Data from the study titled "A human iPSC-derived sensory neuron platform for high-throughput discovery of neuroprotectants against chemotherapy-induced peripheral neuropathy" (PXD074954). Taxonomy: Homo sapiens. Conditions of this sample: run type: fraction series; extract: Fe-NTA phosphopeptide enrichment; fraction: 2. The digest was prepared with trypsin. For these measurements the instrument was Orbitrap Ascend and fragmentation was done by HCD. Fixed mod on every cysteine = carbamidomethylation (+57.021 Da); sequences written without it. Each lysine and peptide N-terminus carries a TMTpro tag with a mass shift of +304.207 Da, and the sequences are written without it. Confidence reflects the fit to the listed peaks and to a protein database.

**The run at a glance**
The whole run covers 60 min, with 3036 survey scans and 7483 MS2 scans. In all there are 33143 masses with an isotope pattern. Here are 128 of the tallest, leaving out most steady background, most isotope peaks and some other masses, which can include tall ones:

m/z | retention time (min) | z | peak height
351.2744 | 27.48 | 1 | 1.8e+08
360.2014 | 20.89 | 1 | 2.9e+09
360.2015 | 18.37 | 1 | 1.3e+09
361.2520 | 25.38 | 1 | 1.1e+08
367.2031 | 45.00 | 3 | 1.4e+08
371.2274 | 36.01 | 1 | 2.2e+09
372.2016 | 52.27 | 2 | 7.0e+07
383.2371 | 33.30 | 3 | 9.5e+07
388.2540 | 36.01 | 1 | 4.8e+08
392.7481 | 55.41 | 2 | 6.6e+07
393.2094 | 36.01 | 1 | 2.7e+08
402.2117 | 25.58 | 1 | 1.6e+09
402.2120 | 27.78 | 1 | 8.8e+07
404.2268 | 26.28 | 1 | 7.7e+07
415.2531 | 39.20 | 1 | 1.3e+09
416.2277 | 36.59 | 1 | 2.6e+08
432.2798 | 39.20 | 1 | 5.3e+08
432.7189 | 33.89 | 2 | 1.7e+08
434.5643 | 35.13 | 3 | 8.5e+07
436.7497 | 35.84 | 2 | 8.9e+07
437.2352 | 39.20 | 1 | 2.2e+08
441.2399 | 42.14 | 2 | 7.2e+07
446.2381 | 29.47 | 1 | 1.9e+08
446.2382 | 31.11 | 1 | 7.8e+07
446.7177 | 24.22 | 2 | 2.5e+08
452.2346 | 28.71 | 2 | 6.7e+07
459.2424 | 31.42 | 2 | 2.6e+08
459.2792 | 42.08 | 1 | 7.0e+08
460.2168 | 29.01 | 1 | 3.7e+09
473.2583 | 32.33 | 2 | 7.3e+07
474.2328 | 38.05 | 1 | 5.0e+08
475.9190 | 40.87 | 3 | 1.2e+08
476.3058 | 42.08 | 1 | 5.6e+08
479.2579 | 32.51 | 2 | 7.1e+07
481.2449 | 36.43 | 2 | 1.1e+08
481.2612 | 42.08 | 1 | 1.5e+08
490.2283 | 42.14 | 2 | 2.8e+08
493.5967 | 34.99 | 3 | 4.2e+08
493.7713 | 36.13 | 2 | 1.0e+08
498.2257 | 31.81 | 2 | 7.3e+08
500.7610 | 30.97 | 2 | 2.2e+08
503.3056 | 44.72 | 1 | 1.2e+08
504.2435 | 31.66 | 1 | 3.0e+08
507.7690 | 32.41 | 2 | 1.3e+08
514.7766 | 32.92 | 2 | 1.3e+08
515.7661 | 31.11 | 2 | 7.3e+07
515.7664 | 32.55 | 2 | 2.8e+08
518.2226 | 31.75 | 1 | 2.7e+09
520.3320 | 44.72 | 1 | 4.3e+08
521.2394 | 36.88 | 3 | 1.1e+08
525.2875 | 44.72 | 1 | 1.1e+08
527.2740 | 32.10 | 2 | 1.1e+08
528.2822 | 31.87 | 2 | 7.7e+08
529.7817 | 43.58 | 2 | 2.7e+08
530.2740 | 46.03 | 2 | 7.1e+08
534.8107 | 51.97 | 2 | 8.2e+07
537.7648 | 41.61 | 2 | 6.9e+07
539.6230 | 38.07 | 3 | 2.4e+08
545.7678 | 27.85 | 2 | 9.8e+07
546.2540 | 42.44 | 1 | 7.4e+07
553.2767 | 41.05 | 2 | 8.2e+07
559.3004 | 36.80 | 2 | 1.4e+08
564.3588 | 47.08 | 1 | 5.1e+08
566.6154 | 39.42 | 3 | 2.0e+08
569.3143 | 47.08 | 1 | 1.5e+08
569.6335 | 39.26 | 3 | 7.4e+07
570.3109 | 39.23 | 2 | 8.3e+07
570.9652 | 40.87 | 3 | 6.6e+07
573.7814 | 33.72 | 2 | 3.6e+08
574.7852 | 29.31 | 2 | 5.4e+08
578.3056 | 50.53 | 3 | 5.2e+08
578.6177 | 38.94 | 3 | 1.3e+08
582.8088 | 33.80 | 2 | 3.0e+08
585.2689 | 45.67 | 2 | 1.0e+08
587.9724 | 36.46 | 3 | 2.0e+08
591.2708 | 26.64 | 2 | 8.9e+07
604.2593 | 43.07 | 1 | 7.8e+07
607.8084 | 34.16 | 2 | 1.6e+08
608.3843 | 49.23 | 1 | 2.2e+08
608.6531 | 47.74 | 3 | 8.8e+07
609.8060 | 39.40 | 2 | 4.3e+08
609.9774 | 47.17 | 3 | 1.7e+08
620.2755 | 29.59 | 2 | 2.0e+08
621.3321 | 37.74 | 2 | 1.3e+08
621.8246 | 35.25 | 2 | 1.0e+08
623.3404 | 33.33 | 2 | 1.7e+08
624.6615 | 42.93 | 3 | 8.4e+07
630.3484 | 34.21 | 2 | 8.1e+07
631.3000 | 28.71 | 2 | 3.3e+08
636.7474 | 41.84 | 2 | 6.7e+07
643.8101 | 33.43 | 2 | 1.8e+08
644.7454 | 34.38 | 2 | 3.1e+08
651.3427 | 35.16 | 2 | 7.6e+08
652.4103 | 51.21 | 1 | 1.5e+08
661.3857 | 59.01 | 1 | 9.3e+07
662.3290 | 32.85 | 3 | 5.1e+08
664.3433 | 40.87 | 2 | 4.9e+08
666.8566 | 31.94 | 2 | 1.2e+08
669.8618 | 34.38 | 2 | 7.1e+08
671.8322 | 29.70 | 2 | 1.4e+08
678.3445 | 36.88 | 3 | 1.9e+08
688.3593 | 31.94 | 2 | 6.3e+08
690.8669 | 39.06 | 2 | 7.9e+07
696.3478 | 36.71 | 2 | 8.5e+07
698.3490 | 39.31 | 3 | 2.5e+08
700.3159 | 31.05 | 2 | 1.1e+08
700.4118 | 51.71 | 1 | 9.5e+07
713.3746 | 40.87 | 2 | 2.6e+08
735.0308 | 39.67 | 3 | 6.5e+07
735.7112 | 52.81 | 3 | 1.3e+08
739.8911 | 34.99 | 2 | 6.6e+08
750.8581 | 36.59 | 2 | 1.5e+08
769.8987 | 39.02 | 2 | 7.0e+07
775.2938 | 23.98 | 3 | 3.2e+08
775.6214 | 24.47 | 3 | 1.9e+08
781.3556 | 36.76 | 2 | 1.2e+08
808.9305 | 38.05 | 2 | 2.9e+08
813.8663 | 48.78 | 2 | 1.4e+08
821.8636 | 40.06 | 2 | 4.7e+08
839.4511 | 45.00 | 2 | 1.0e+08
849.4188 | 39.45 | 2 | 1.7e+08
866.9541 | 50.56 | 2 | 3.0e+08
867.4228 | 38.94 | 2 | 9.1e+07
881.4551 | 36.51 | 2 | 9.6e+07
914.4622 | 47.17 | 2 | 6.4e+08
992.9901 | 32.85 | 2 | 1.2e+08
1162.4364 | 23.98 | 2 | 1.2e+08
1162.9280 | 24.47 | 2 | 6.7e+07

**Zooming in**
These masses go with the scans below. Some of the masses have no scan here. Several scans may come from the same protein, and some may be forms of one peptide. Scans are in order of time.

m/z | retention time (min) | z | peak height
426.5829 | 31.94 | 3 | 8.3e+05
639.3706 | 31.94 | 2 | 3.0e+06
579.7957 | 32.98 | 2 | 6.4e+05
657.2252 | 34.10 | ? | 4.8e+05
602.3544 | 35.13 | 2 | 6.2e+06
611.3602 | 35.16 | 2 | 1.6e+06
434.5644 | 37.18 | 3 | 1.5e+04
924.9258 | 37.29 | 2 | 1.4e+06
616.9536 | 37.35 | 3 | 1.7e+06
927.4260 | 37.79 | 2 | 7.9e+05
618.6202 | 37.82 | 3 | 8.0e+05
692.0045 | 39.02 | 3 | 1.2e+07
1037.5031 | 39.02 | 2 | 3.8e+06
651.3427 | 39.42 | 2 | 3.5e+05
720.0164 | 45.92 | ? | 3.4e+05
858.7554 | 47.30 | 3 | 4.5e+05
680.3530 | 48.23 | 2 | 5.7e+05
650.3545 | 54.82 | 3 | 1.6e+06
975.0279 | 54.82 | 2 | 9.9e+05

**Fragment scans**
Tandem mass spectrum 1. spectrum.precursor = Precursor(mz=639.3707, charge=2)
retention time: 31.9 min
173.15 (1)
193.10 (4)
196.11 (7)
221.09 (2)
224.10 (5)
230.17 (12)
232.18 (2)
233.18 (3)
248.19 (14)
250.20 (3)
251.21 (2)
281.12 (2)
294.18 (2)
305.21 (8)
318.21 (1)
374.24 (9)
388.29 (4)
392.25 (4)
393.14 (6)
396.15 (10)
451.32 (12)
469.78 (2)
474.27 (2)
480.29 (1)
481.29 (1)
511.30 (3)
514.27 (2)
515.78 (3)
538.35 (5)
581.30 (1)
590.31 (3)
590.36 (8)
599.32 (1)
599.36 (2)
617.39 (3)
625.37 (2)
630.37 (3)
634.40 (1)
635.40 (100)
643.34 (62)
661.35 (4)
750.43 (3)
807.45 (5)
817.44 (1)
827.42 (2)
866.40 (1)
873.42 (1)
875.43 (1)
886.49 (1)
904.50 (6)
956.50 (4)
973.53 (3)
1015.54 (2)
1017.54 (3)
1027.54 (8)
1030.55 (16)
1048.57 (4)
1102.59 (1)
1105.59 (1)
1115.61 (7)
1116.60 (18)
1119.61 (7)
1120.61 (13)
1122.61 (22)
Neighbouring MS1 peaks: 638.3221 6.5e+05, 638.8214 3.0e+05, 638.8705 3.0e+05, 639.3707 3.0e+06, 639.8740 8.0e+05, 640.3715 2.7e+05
Assignments: 305.21 [tag ion]; 374.24 [b1+]; 451.32 [y1+]; 538.35 [y2+]; 617.39 [y3-H2O+]; 630.37 [prec-H2O++]; 635.40 [y3+]; 643.34 [b4+]; 750.43 [y4+]; 807.45 [y5+]; 827.42 [b6+]; 886.49 [y6-H2O+]; 904.50 [y6+]
Putative IDs:
#1 S[Dehydrated]PGDPSK	strong, 90%

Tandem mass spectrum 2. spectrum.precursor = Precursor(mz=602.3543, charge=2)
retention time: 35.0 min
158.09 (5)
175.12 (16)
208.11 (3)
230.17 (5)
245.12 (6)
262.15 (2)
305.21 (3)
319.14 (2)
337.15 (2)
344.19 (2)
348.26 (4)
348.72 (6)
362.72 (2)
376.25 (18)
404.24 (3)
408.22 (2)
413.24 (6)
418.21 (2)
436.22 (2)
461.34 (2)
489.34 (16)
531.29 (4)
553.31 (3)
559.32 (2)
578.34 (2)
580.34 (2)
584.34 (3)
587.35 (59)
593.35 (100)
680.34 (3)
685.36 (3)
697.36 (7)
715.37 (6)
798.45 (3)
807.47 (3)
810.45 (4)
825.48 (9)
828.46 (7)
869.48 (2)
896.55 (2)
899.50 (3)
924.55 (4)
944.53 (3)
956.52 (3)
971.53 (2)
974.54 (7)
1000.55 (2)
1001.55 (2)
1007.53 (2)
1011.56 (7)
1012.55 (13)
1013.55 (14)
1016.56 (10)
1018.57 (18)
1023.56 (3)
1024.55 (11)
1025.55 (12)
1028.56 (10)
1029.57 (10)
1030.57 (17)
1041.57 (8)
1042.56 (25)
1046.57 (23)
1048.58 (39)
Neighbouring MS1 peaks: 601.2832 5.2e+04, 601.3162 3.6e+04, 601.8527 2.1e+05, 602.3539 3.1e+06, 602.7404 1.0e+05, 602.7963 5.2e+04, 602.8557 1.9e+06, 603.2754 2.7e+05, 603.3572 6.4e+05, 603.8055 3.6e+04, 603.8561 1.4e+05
Assignments: 158.09 [y1-NH3+]; 175.12 [y1+]; 245.12 [y2-NH3+]; 262.15 [y2+]; 305.21 [tag ion]; 344.19 [y3-NH3+]; 348.26 [a1+]; 376.25 [b1+]; 461.34 [a2+]; 489.34 [b2+]; 559.32 [y5+]; 593.35 [prec-H2O++]; 697.36 [y7-H2O+]; 715.37 [y7+]; 810.45 [y8-H2O+]; 825.48 [b6-H2O+]; 828.46 [y8+]; 924.55 [b7-H2O+]
Putative IDs:
#1 AISS[Dehydrated]PTVSR	weak, 45%
#2 AIS[Dehydrated]SPTVSR	weak, 45%

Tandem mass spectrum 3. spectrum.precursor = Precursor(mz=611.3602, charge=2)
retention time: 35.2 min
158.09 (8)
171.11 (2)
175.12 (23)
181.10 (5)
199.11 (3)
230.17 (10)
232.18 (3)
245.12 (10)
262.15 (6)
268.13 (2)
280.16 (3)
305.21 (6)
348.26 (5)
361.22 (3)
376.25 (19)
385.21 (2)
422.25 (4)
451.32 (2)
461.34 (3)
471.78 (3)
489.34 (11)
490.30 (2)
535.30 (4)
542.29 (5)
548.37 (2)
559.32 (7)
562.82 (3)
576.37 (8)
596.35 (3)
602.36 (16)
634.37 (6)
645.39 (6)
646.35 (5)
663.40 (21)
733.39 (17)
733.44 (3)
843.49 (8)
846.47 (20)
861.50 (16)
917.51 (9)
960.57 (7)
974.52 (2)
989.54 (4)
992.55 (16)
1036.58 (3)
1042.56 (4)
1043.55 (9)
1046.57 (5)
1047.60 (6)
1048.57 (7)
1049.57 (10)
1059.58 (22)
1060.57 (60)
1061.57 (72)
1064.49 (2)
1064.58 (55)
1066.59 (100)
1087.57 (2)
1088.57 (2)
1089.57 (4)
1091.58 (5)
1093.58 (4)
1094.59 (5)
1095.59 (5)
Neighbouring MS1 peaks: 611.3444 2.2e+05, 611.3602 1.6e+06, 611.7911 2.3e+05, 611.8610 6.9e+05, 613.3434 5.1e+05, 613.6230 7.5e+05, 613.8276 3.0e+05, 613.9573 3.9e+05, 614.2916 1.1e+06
Assignments: 158.09 [y1-NH3+]; 175.12 [y1+]; 245.12 [y2-NH3+]; 262.15 [y2+]; 280.16 [y5++]; 305.21 [tag ion]; 348.26 [a1+]; 361.22 [y3+]; 376.25 [b1+]; 385.21 [ISSP internal]; 461.34 [a2+]; 489.34 [b2+]; 542.29 [y5-NH3+]; 548.37 [a3+]; 559.32 [y5+]; 576.37 [b3+]; 602.36 [prec-H2O++]; 645.39 [b4-H2O+]; 646.35 [y6+]; 663.40 [b4+]; 733.39 [y7+]; 843.49 [b6-H2O+]; 846.47 [y8+]; 861.50 [b6+]; 960.57 [b7+]; 1047.60 [b8+]
Putative IDs:
#1 AISSPTVSR	very strong, 99%

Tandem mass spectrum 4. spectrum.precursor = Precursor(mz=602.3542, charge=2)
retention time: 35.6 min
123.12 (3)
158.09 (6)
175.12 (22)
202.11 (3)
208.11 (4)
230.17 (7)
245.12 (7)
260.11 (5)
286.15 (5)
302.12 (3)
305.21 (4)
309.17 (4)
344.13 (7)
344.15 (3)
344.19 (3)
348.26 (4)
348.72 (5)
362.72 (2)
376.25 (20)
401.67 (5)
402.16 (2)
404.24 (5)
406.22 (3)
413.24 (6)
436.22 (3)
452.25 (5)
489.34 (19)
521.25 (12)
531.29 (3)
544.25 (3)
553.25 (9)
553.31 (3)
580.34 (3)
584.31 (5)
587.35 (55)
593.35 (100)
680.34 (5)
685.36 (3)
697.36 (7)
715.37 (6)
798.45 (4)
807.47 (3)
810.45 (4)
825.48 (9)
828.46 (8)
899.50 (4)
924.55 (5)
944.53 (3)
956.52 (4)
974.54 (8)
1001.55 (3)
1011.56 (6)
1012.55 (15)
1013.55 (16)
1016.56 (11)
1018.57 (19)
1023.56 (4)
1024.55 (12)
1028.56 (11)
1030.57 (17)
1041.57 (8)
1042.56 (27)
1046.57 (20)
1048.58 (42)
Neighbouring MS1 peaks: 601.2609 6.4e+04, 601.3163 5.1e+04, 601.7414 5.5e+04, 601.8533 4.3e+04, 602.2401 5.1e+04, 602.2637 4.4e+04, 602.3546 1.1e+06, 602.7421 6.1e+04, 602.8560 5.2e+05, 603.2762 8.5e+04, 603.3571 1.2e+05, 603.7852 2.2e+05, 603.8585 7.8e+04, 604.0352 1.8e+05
Assignments: 158.09 [y1-NH3+]; 175.12 [y1+]; 245.12 [y2-NH3+]; 305.21 [tag ion]; 344.19 [y3-NH3+]; 348.26 [a1+]; 376.25 [b1+]; 489.34 [b2+]; 593.35 [prec-H2O++]; 697.36 [y7-H2O+]; 715.37 [y7+]; 810.45 [y8-H2O+]; 825.48 [b6-H2O+]; 828.46 [y8+]; 924.55 [b7-H2O+]
Putative IDs:
#1 AISS[Dehydrated]PTVSR	very weak, 15%
#2 AIS[Dehydrated]SPTVSR	very weak, 15%
#3 AISSPT[Dehydrated]VSR	very weak, 10%
#4 something else	weak, 60%

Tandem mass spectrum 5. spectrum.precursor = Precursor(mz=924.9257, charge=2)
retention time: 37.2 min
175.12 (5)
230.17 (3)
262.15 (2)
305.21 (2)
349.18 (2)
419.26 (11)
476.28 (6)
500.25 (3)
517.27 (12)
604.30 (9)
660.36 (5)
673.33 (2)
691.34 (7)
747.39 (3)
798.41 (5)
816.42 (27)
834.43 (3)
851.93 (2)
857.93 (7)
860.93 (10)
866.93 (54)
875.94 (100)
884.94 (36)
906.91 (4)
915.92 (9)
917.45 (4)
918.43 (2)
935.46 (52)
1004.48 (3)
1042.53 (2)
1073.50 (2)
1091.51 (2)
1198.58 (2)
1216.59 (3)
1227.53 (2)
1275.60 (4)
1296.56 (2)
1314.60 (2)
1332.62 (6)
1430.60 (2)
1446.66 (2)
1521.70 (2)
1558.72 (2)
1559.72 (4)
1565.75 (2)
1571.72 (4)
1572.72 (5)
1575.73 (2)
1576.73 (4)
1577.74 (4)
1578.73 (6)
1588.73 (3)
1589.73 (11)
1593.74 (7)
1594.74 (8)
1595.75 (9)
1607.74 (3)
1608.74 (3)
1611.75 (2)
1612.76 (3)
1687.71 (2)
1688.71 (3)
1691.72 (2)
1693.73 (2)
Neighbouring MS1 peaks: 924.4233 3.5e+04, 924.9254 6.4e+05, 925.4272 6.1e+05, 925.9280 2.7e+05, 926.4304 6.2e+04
Assignments: 175.12 [y1+]; 262.15 [y2+]; 305.21 [tag ion]; 349.18 [y3+]; 419.26 [b1+]; 476.28 [b2+]; 500.25 [y5-NH3+]; 517.27 [y5+]; 604.30 [y6+]; 660.36 [b4+]; 673.33 [y7-H2O+]; 691.34 [y7+]; 747.39 [b5+]; 816.42 [b6-H3PO4+]; 875.94 [prec-H3PO4++]; 915.92 [prec-H2O++]; 917.45 [y9-H2O+]; 918.43 [y9-NH3+]; 935.46 [y9+]; 1004.48 [y10-H3PO4+]; 1091.51 [y11-H3PO4+]; 1227.53 [b9-H2O+]; 1275.60 [y13-H3PO4+]; 1332.62 [y14-H3PO4+]; 1430.60 [y14+]
Putative IDs:
#1 NGPSSS[Phospho]PFSSPASSR	very strong, 99%

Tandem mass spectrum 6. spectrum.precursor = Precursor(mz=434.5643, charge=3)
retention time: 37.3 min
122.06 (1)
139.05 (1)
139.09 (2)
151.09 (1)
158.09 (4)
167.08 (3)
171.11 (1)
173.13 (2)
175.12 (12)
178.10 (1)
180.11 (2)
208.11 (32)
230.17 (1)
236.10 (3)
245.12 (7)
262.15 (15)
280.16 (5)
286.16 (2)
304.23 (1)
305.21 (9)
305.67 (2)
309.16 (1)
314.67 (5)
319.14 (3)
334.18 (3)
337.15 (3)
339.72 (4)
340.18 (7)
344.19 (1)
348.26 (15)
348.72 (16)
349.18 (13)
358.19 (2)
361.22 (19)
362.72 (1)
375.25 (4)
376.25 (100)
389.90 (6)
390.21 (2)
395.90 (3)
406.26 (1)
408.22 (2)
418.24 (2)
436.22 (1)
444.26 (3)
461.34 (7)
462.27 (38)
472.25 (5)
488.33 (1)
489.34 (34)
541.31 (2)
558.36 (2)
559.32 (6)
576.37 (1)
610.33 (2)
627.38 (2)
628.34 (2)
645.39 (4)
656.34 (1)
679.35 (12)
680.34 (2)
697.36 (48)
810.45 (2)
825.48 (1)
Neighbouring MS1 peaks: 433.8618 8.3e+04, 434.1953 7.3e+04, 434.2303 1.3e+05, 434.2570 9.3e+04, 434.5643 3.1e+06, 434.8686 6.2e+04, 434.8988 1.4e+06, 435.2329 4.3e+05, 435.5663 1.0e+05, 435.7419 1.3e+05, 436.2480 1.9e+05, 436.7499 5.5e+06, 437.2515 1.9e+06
Compared with scan 3, the neutral mass is about 79.97 Da heavier. Recurring here: scan 3's b1+, b2+, b3+, y1+, y2+, y3+, y5+ and y5++.
Assignments: 158.09 [y1-NH3+]; 175.12 [y1+]; 245.12 [y2-NH3+]; 262.15 [y2+]; 280.16 [y5++]; 305.21 [tag ion]; 314.67 [y6-H3PO4++]; 344.19 [y3-NH3+]; 348.26 [a1+]; 358.19 [y7-H3PO4++]; 361.22 [y3+]; 376.25 [b1+]; 444.26 [y4-H2O+]; 461.34 [a2+]; 462.27 [y4+]; 489.34 [b2+]; 541.31 [y5-H2O+]; 558.36 [b3-H2O+]; 559.32 [y5+]; 576.37 [b3+]; 628.34 [y6-H3PO4+]; 645.39 [b4-H3PO4+]
Putative IDs:
#1 AISS[Phospho]PTVSR	very strong, 98%

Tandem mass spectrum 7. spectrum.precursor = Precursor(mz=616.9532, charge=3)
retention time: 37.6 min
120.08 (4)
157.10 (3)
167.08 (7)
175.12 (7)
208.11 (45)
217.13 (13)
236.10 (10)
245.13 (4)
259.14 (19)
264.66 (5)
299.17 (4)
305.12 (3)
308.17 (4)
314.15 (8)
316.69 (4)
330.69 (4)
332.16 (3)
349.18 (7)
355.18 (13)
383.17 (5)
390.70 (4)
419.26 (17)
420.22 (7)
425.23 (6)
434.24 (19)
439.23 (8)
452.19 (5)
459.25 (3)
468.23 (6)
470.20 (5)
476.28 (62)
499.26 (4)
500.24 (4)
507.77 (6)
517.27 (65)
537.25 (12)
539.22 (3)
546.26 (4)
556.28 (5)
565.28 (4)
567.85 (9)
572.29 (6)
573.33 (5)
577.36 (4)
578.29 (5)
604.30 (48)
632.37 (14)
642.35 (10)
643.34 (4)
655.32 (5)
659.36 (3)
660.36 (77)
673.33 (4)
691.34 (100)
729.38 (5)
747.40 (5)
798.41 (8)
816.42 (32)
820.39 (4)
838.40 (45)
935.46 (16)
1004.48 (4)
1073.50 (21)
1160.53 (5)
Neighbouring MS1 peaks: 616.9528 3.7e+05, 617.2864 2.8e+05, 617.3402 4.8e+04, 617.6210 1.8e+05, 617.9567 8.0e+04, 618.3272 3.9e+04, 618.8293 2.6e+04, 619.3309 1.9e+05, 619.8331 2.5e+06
Same neutral mass as scan 5, in a different charge state and at about the same time. Recurring here: that scan's b4+, b5+, y1+, y3+, y5+, y6+, y7+ and y9+.
Assignments: 120.08 [imm. F]; 175.12 [y1+]; 217.13 [PF-CO internal]; 245.13 [PF internal]; 259.14 [y5++]; 332.16 [y3-NH3+]; 349.18 [y3+]; 419.26 [b1+]; 420.22 [y4+]; 459.25 [b2-NH3+]; 468.23 [y9++]; 476.28 [b2+]; 499.26 [y5-H2O+]; 500.24 [y5-NH3+]; 517.27 [y5+]; 546.26 [y11-H3PO4++]; 573.33 [b3+]; 604.30 [y6+]; 632.37 [a4+]; 642.35 [b4-H2O+]; 643.34 [b4-NH3+]; 660.36 [b4+]; 673.33 [y7-H2O+]; 691.34 [y7+]; 729.38 [b5-H2O+]; 747.40 [b5+]; 816.42 [b6-H3PO4+]; 820.39 [y8-H2O+]; 838.40 [y8+]; 935.46 [y9+]; 1004.48 [y10-H3PO4+]
Putative IDs:
#1 NGPSSS[Phospho]PFSSPASSR	very strong, 99%

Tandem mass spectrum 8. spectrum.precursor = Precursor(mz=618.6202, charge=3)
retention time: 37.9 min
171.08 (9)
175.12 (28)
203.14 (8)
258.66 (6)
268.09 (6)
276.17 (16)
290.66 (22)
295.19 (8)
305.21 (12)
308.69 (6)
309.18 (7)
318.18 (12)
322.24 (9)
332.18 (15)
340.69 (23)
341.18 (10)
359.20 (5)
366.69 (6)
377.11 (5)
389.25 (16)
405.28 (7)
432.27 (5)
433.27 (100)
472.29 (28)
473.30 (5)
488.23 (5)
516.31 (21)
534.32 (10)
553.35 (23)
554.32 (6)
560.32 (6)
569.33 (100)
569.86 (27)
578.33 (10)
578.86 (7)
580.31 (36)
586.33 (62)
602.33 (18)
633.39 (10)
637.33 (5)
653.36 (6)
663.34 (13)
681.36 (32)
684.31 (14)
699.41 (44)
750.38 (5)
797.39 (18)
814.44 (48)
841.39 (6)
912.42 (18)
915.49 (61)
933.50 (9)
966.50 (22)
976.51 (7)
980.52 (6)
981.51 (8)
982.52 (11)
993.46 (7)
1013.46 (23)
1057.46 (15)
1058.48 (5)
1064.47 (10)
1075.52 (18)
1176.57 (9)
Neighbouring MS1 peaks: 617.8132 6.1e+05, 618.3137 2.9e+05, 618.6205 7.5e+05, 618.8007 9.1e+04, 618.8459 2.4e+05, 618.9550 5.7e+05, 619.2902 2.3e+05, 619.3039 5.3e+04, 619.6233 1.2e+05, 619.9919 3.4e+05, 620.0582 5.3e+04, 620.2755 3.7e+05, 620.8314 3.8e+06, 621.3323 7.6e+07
Assignments: 175.12 [y1+]; 276.17 [y2+]; 305.21 [tag ion]; 377.11 [CTD internal]; 389.25 [y3+]; 405.28 [a1+]; 433.27 [b1+]; 472.29 [y4-H3PO4+]; 516.31 [b2-CH4SO+]; 580.31 [b2+]; 586.33 [y5-H3PO4+]; 653.36 [a3+]; 663.34 [b3-H2O+]; 681.36 [b3+]; 684.31 [y5+]; 699.41 [y6-H3PO4+]; 797.39 [y6+]; 814.44 [y7-H3PO4+]; 841.39 [b4+]; 912.42 [y7+]; 915.49 [y8-H3PO4+]; 993.46 [b6-CH4SO+]; 1013.46 [y8+]; 1057.46 [b6+]; 1075.52 [y9-H3PO4+]; 1176.57 [y10-H3PO4+]
Putative IDs:
#1 QM[Oxidation]TCTDINT[Phospho]LTR	very strong, 98%

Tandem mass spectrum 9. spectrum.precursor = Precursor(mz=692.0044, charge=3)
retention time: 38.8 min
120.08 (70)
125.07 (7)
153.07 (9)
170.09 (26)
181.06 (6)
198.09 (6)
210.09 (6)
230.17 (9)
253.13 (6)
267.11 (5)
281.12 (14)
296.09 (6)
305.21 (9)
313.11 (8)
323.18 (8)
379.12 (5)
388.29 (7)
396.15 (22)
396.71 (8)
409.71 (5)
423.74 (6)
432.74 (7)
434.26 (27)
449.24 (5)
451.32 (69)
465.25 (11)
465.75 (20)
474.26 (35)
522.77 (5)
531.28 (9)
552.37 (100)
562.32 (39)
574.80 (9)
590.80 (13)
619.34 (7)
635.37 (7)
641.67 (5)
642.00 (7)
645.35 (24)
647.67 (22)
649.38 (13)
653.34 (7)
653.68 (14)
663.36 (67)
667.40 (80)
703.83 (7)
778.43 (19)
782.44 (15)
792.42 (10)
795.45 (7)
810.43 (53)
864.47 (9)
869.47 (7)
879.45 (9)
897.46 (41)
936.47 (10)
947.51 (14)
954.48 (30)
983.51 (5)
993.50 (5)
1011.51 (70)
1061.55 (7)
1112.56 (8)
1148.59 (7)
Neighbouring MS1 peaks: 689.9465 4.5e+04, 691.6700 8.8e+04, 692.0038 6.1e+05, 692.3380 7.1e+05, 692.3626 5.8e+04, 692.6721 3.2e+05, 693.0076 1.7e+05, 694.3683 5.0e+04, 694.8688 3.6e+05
Assignments: 120.08 [imm. F]; 305.21 [tag ion]; 432.74 [y5-H3PO4++]; 434.26 [b1+]; 451.32 [y1+]; 552.37 [y2+]; 562.32 [b2+]; 635.37 [a3+]; 645.35 [b3-H2O+]; 649.38 [y3-H2O+]; 663.36 [b3+]; 667.40 [y3+]; 778.43 [y4-NH3+]; 782.44 [a4+]; 792.42 [b4-H2O+]; 795.45 [y4+]; 810.43 [b4+]; 864.47 [y5-H3PO4+]; 869.47 [a5+]; 879.45 [b5-H2O+]; 897.46 [b5+]; 936.47 [b6-H2O+]; 954.48 [b6+]; 983.51 [a7+]; 993.50 [b7-H2O+]; 1011.51 [b7+]; 1112.56 [b8+]
Putative IDs:
#1 EQTFSGGTS[Phospho]QDTK	very strong, 99%

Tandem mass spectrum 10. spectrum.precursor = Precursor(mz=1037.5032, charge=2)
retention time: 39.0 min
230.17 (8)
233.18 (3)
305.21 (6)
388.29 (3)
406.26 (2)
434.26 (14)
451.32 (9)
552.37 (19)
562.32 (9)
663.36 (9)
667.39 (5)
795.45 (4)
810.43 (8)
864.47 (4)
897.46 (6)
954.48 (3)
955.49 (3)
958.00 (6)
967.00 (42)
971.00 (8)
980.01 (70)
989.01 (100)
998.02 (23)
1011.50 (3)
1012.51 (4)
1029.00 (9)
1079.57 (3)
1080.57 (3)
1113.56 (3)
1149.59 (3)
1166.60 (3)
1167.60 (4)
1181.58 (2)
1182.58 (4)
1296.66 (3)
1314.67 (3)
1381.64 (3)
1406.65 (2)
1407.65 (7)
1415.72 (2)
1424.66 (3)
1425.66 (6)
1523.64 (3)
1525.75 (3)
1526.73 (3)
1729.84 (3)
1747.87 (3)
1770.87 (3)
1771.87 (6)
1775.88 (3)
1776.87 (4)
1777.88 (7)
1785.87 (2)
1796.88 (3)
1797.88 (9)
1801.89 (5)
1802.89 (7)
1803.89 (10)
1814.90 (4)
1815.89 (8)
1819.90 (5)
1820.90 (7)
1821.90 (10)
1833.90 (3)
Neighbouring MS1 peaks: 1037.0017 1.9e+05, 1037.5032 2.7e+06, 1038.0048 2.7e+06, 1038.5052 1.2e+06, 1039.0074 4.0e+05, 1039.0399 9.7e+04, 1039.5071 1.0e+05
Same neutral mass as scan 9, at another charge and at about the same time. The peaks in common include that scan's b4+, b5+, b6+, b7+, y1+, y2+, y3+ and y4+.
Assignments: 305.21 [tag ion]; 406.26 [a1+]; 434.26 [b1+]; 451.32 [y1+]; 552.37 [y2+]; 562.32 [b2+]; 663.36 [b3+]; 667.39 [y3+]; 795.45 [y4+]; 810.43 [b4+]; 864.47 [y5-H3PO4+]; 897.46 [b5+]; 954.48 [b6+]; 955.49 [b6+ isotope]; 1011.50 [b7+]; 1012.51 [b7+ isotope]; 1029.00 [prec-NH3++]; 1079.57 [y8-H3PO4+]; 1080.57 [y8-H3PO4+ isotope]; 1166.60 [y9-H3PO4+]; 1181.58 [b9-H3PO4+]; 1424.66 [b11-H3PO4+]
Putative IDs:
#1 EQTFSGGTS[Phospho]QDTK	strong, 95%
#2 EQTFSGGT[Phospho]SQDTK	very weak, 5%

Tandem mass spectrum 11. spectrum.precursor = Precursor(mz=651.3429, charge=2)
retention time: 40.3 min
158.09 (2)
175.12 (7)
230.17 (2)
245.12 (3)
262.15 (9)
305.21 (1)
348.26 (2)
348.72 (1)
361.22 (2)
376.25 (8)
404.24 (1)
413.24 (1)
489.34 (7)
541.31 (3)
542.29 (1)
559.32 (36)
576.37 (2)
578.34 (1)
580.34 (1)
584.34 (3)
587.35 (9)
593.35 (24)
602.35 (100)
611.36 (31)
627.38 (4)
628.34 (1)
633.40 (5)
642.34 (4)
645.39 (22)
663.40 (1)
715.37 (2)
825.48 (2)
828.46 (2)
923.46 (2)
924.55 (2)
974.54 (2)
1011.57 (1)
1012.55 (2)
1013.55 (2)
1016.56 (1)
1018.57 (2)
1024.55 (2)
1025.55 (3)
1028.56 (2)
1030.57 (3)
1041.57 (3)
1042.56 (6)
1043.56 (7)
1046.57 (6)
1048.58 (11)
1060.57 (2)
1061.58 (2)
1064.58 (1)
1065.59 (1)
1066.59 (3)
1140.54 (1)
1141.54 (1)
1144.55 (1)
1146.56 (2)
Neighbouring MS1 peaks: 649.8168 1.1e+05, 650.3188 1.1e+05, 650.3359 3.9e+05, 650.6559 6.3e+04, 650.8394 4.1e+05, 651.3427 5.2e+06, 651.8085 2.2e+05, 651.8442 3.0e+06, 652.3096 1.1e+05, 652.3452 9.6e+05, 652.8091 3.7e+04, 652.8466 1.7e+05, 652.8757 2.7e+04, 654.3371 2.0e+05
Same neutral mass as scan 6, at another charge, but 3 min later. Shared peaks include that scan's b1+, b2+, b3+, y1+, y2+, y3+ and y5+.
Assignments: 158.09 [y1-NH3+]; 175.12 [y1+]; 245.12 [y2-NH3+]; 262.15 [y2+]; 305.21 [tag ion]; 348.26 [a1+]; 361.22 [y3+]; 376.25 [b1+]; 489.34 [b2+]; 541.31 [y5-H2O+]; 542.29 [y5-NH3+]; 559.32 [y5+]; 576.37 [b3+]; 602.35 [prec-H3PO4++]; 628.34 [y6-H3PO4+]; 642.34 [prec-H2O++]; 645.39 [b4-H3PO4+]; 715.37 [y7-H3PO4+]; 828.46 [y8-H3PO4+]; 923.46 [b6-H2O+]
Putative IDs:
#1 AISS[Phospho]PTVSR	very strong, 99%

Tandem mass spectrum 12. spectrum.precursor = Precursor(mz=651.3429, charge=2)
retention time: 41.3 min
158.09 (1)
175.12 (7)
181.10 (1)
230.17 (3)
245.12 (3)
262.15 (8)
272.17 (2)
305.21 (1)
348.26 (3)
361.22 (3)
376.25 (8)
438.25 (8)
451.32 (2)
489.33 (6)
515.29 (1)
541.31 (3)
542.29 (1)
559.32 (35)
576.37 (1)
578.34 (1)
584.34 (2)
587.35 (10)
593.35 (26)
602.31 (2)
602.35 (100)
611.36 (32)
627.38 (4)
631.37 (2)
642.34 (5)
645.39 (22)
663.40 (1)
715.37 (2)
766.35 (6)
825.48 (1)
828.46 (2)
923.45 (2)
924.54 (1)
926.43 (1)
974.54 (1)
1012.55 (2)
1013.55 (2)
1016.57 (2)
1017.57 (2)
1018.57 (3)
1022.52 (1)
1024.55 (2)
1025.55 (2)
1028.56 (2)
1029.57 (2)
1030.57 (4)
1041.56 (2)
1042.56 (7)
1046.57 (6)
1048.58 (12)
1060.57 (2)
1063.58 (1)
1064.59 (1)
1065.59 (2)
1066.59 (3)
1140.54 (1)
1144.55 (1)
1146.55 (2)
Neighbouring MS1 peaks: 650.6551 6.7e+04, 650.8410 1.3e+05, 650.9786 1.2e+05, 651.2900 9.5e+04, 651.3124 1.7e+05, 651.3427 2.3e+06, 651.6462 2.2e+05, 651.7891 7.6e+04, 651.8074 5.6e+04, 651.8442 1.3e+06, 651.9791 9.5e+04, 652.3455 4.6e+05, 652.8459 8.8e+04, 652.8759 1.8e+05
The same precursor as scan 11. Recurring here: that scan's b1+, b2+, b3+, y1+, y2+, y3+ and y5+.
Assignments: 158.09 [y1-NH3+]; 175.12 [y1+]; 245.12 [y2-NH3+]; 262.15 [y2+]; 305.21 [tag ion]; 348.26 [a1+]; 361.22 [y3+]; 376.25 [b1+]; 489.33 [b2+]; 541.31 [y5-H2O+]; 542.29 [y5-NH3+]; 559.32 [y5+]; 576.37 [b3+]; 602.35 [prec-H3PO4++]; 642.34 [prec-H2O++]; 645.39 [b4-H3PO4+]; 715.37 [y7-H3PO4+]; 828.46 [y8-H3PO4+]; 923.45 [b6-H2O+]; 926.43 [y8+]; 1022.52 [b7-H2O+]
Putative IDs:
#1 AISS[Phospho]PTVSR	very strong, 99%

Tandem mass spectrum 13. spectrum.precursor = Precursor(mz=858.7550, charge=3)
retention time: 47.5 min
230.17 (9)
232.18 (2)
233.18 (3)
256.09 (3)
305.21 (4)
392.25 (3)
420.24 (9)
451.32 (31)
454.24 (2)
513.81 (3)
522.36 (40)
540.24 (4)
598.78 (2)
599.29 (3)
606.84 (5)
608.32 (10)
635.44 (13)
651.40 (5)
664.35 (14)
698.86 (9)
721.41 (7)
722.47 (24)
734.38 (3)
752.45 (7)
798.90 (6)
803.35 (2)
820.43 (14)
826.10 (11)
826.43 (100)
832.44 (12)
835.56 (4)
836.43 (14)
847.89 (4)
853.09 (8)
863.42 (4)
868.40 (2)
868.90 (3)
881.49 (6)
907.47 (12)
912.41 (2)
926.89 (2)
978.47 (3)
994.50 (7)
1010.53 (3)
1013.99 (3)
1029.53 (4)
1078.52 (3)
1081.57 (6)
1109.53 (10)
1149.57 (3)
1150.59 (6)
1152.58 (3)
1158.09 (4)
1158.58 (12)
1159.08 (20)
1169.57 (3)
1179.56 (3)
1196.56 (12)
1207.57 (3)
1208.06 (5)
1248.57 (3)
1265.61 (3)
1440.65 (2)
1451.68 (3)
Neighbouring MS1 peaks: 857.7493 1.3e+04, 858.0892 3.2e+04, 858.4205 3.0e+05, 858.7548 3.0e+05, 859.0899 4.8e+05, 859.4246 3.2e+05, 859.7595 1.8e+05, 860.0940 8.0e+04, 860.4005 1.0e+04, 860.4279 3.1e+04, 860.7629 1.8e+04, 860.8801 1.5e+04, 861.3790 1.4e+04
Assignments: 305.21 [tag ion]; 392.25 [b1+]; 451.32 [y1+]; 522.36 [y2+]; 608.32 [b3+]; 635.44 [y3+]; 721.41 [b4+]; 722.47 [y4+]; 820.43 [y14-H3PO4++]; 835.56 [y5+]; 836.43 [b5+]; 907.47 [b6+]; 994.50 [b7+]; 1109.53 [b8+]; 1196.56 [b9+]
Putative IDs:
#1 SSELDASDSSSS[Phospho]SNLSLAK selected as M+1	very weak, 30%
#2 SSELDASDSSS[Phospho]SSNLSLAK selected as M+1	very weak, 25%
#3 SSELDASDSSSSS[Phospho]NLSLAK selected as M+1	very weak, 25%
#4 SSELDASDSS[Phospho]SSSNLSLAK selected as M+1	very weak, 15%

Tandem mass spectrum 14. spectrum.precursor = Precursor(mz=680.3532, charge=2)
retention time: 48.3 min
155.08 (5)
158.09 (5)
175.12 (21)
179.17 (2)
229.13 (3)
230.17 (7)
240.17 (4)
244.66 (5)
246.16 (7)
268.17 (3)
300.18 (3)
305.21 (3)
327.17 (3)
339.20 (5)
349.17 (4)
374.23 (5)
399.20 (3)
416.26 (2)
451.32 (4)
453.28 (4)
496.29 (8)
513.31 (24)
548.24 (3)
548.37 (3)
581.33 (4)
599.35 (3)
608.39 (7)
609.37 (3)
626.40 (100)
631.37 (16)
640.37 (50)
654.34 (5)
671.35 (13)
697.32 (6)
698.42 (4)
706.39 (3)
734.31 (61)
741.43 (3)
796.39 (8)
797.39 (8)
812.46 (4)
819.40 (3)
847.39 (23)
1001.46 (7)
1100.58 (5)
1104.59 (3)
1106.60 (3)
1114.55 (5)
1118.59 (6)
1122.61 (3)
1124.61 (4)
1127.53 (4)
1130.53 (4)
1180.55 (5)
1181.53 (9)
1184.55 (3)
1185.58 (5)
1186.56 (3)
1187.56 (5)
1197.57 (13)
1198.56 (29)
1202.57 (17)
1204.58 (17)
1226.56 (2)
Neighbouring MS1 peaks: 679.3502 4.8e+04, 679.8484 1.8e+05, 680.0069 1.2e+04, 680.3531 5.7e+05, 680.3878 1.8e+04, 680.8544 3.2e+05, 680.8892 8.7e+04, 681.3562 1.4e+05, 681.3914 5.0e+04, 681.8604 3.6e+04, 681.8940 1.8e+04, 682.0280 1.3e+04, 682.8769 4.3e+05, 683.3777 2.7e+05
Assignments: 155.08 [PG internal]; 158.09 [y1-NH3+]; 175.12 [y1+]; 229.13 [y2-NH3+]; 246.16 [y2+]; 268.17 [LPG internal]; 305.21 [tag ion]; 339.20 [PGIA internal]; 416.26 [y4+]; 496.29 [y5-NH3+]; 513.31 [y5+]; 548.24 [b1+]; 609.37 [y6-NH3+]; 626.40 [y6+]; 631.37 [prec-H3PO4++]; 671.35 [prec-H2O++]; 734.31 [b3+]; 741.43 [y7+]; 812.46 [y8+]; 819.40 [a4+]; 847.39 [b4+]; 1001.46 [b6+]; 1114.55 [b7+]; 1185.58 [b8+]
Putative IDs:
#1 Y[Phospho]ADLPGIAR	very strong, 99%

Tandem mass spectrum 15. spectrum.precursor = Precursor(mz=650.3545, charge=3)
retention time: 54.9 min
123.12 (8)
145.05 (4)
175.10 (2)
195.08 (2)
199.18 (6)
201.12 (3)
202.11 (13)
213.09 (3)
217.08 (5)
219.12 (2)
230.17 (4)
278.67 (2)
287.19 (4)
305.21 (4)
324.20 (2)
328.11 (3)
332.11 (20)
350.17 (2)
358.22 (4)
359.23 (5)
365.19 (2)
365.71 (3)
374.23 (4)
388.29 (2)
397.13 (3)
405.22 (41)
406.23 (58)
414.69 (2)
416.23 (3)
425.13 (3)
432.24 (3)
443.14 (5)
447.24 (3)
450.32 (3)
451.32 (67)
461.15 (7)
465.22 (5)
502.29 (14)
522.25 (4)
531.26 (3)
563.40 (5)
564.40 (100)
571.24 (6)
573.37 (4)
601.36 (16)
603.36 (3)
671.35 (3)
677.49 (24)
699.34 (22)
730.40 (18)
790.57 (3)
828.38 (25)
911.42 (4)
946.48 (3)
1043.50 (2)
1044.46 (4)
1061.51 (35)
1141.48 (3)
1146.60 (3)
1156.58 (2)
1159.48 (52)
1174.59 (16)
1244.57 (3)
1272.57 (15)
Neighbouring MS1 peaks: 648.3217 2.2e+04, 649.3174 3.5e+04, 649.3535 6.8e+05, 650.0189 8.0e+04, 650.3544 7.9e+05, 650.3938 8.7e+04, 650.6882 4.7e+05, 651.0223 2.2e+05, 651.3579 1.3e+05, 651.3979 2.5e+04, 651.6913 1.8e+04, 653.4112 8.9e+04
Assignments: 217.08 [TD internal]; 305.21 [tag ion]; 332.11 [TDD internal]; 451.32 [y1+]; 461.15 [ETDD internal]; 502.29 [b2-H3PO4+]; 564.40 [y2+]; 601.36 [b3-H3PO4+]; 671.35 [a3+]; 677.49 [y3+]; 699.34 [b3+]; 730.40 [b4-H3PO4+]; 790.57 [y4+]; 828.38 [b4+]; 911.42 [b5-H2O+]; 946.48 [b6-H3PO4+]; 1044.46 [b6+]; 1061.51 [b7-H3PO4+]; 1141.48 [b7-H2O+]; 1159.48 [b7+]; 1174.59 [b8-H3PO4+]; 1244.57 [a8+]; 1272.57 [b8+]
Putative IDs:
#1 S[Phospho]QVETDDLILK	very strong, 99%

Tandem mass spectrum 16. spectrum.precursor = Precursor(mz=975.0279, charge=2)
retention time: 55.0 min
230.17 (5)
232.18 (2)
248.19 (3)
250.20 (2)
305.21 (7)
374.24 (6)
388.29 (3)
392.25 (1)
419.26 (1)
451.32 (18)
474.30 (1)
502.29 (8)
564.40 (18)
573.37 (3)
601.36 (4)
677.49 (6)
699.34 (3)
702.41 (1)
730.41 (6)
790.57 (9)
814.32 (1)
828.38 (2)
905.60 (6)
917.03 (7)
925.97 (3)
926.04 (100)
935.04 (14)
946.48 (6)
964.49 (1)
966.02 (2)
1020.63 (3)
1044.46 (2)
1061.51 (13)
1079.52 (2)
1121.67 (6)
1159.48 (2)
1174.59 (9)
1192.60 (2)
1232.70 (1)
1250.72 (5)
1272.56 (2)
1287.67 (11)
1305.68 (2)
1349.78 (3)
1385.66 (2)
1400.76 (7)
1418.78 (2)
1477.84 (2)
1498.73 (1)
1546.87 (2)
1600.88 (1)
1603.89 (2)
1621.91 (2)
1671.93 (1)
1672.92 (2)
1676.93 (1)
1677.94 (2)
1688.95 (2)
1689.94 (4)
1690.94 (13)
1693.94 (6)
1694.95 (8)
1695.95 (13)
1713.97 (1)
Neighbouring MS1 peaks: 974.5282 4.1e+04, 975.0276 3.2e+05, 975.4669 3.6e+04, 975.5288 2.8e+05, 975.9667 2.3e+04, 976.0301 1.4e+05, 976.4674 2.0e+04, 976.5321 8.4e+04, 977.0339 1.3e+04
Same neutral mass as scan 15, at another charge and at about the same time. The peaks in common include that scan's b4+, b6+, b7+, b8+, y1+, y2+, y3+ and y4+.
Assignments: 305.21 [tag ion]; 451.32 [y1+]; 502.29 [b2-H3PO4+]; 564.40 [y2+]; 601.36 [b3-H3PO4+]; 677.49 [y3+]; 699.34 [b3+]; 730.41 [b4-H3PO4+]; 790.57 [y4+]; 828.38 [b4+]; 905.60 [y5+]; 926.04 [prec-H3PO4++]; 946.48 [b6-H3PO4+]; 966.02 [prec-H2O++]; 1020.63 [y6+]; 1044.46 [b6+]; 1061.51 [b7-H3PO4+]; 1121.67 [y7+]; 1159.48 [b7+]; 1174.59 [b8-H3PO4+]; 1232.70 [y8-H2O+]; 1250.72 [y8+]; 1272.56 [b8+]; 1287.67 [b9-H3PO4+]; 1349.78 [y9+]; 1385.66 [b9+]; 1400.76 [b10-H3PO4+]; 1477.84 [y10+]; 1498.73 [b10+]
Putative IDs:
#1 S[Phospho]QVETDDLILK	very strong, 99%

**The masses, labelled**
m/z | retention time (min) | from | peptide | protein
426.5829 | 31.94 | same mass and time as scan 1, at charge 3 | S[Dehydrated]PGDPSK | TPPP
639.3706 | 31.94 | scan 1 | S[Dehydrated]PGDPSK | TPPP
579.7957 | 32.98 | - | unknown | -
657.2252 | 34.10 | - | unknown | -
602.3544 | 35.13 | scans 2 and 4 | AISS[Dehydrated]PTVSR (site uncertain) | TPPP
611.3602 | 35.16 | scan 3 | AISSPTVSR | TPPP
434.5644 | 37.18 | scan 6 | AISS[Phospho]PTVSR | TPPP
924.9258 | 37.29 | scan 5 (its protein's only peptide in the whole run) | NGPSSS[Phospho]PFSSPASSR | POM121 (or a close relative) (rests on one peptide)
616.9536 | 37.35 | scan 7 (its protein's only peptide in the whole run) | NGPSSS[Phospho]PFSSPASSR | POM121 (or a close relative) (rests on one peptide)
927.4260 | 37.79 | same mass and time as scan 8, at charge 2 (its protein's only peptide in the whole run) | QM[Oxidation]TCTDINT[Phospho]LTR | ODF2 (rests on one peptide)
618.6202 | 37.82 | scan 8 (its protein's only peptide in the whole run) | QM[Oxidation]TCTDINT[Phospho]LTR | ODF2 (rests on one peptide)
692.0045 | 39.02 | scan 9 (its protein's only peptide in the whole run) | EQTFSGGTS[Phospho]QDTK | THRAP3 (rests on one peptide)
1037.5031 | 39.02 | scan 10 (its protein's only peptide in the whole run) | EQTFSGGTS[Phospho]QDTK (site uncertain) | THRAP3 (rests on one peptide)
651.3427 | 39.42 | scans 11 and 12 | AISS[Phospho]PTVSR | TPPP
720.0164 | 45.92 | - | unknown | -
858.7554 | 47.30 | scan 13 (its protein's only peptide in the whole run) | SSELDASDSSSS[Phospho]SNLSLAK selected as M+1 (site uncertain) | MARK3 (rests on one peptide)
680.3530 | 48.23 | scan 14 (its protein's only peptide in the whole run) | Y[Phospho]ADLPGIAR | DCTN2 (rests on one peptide)
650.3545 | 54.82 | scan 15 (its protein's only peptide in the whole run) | S[Phospho]QVETDDLILK | AQP4 (rests on one peptide)
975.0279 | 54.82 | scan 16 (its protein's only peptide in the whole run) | S[Phospho]QVETDDLILK | AQP4 (rests on one peptide)

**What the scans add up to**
- Scans 1, 2, 3, 6, 11 and 12: 2 peptides of Tubulin polymerization-promoting protein (TPPP, O94811). These scans cover residues 18-24 and 157-165 of its 219 residues. Scan 4 may belong here too.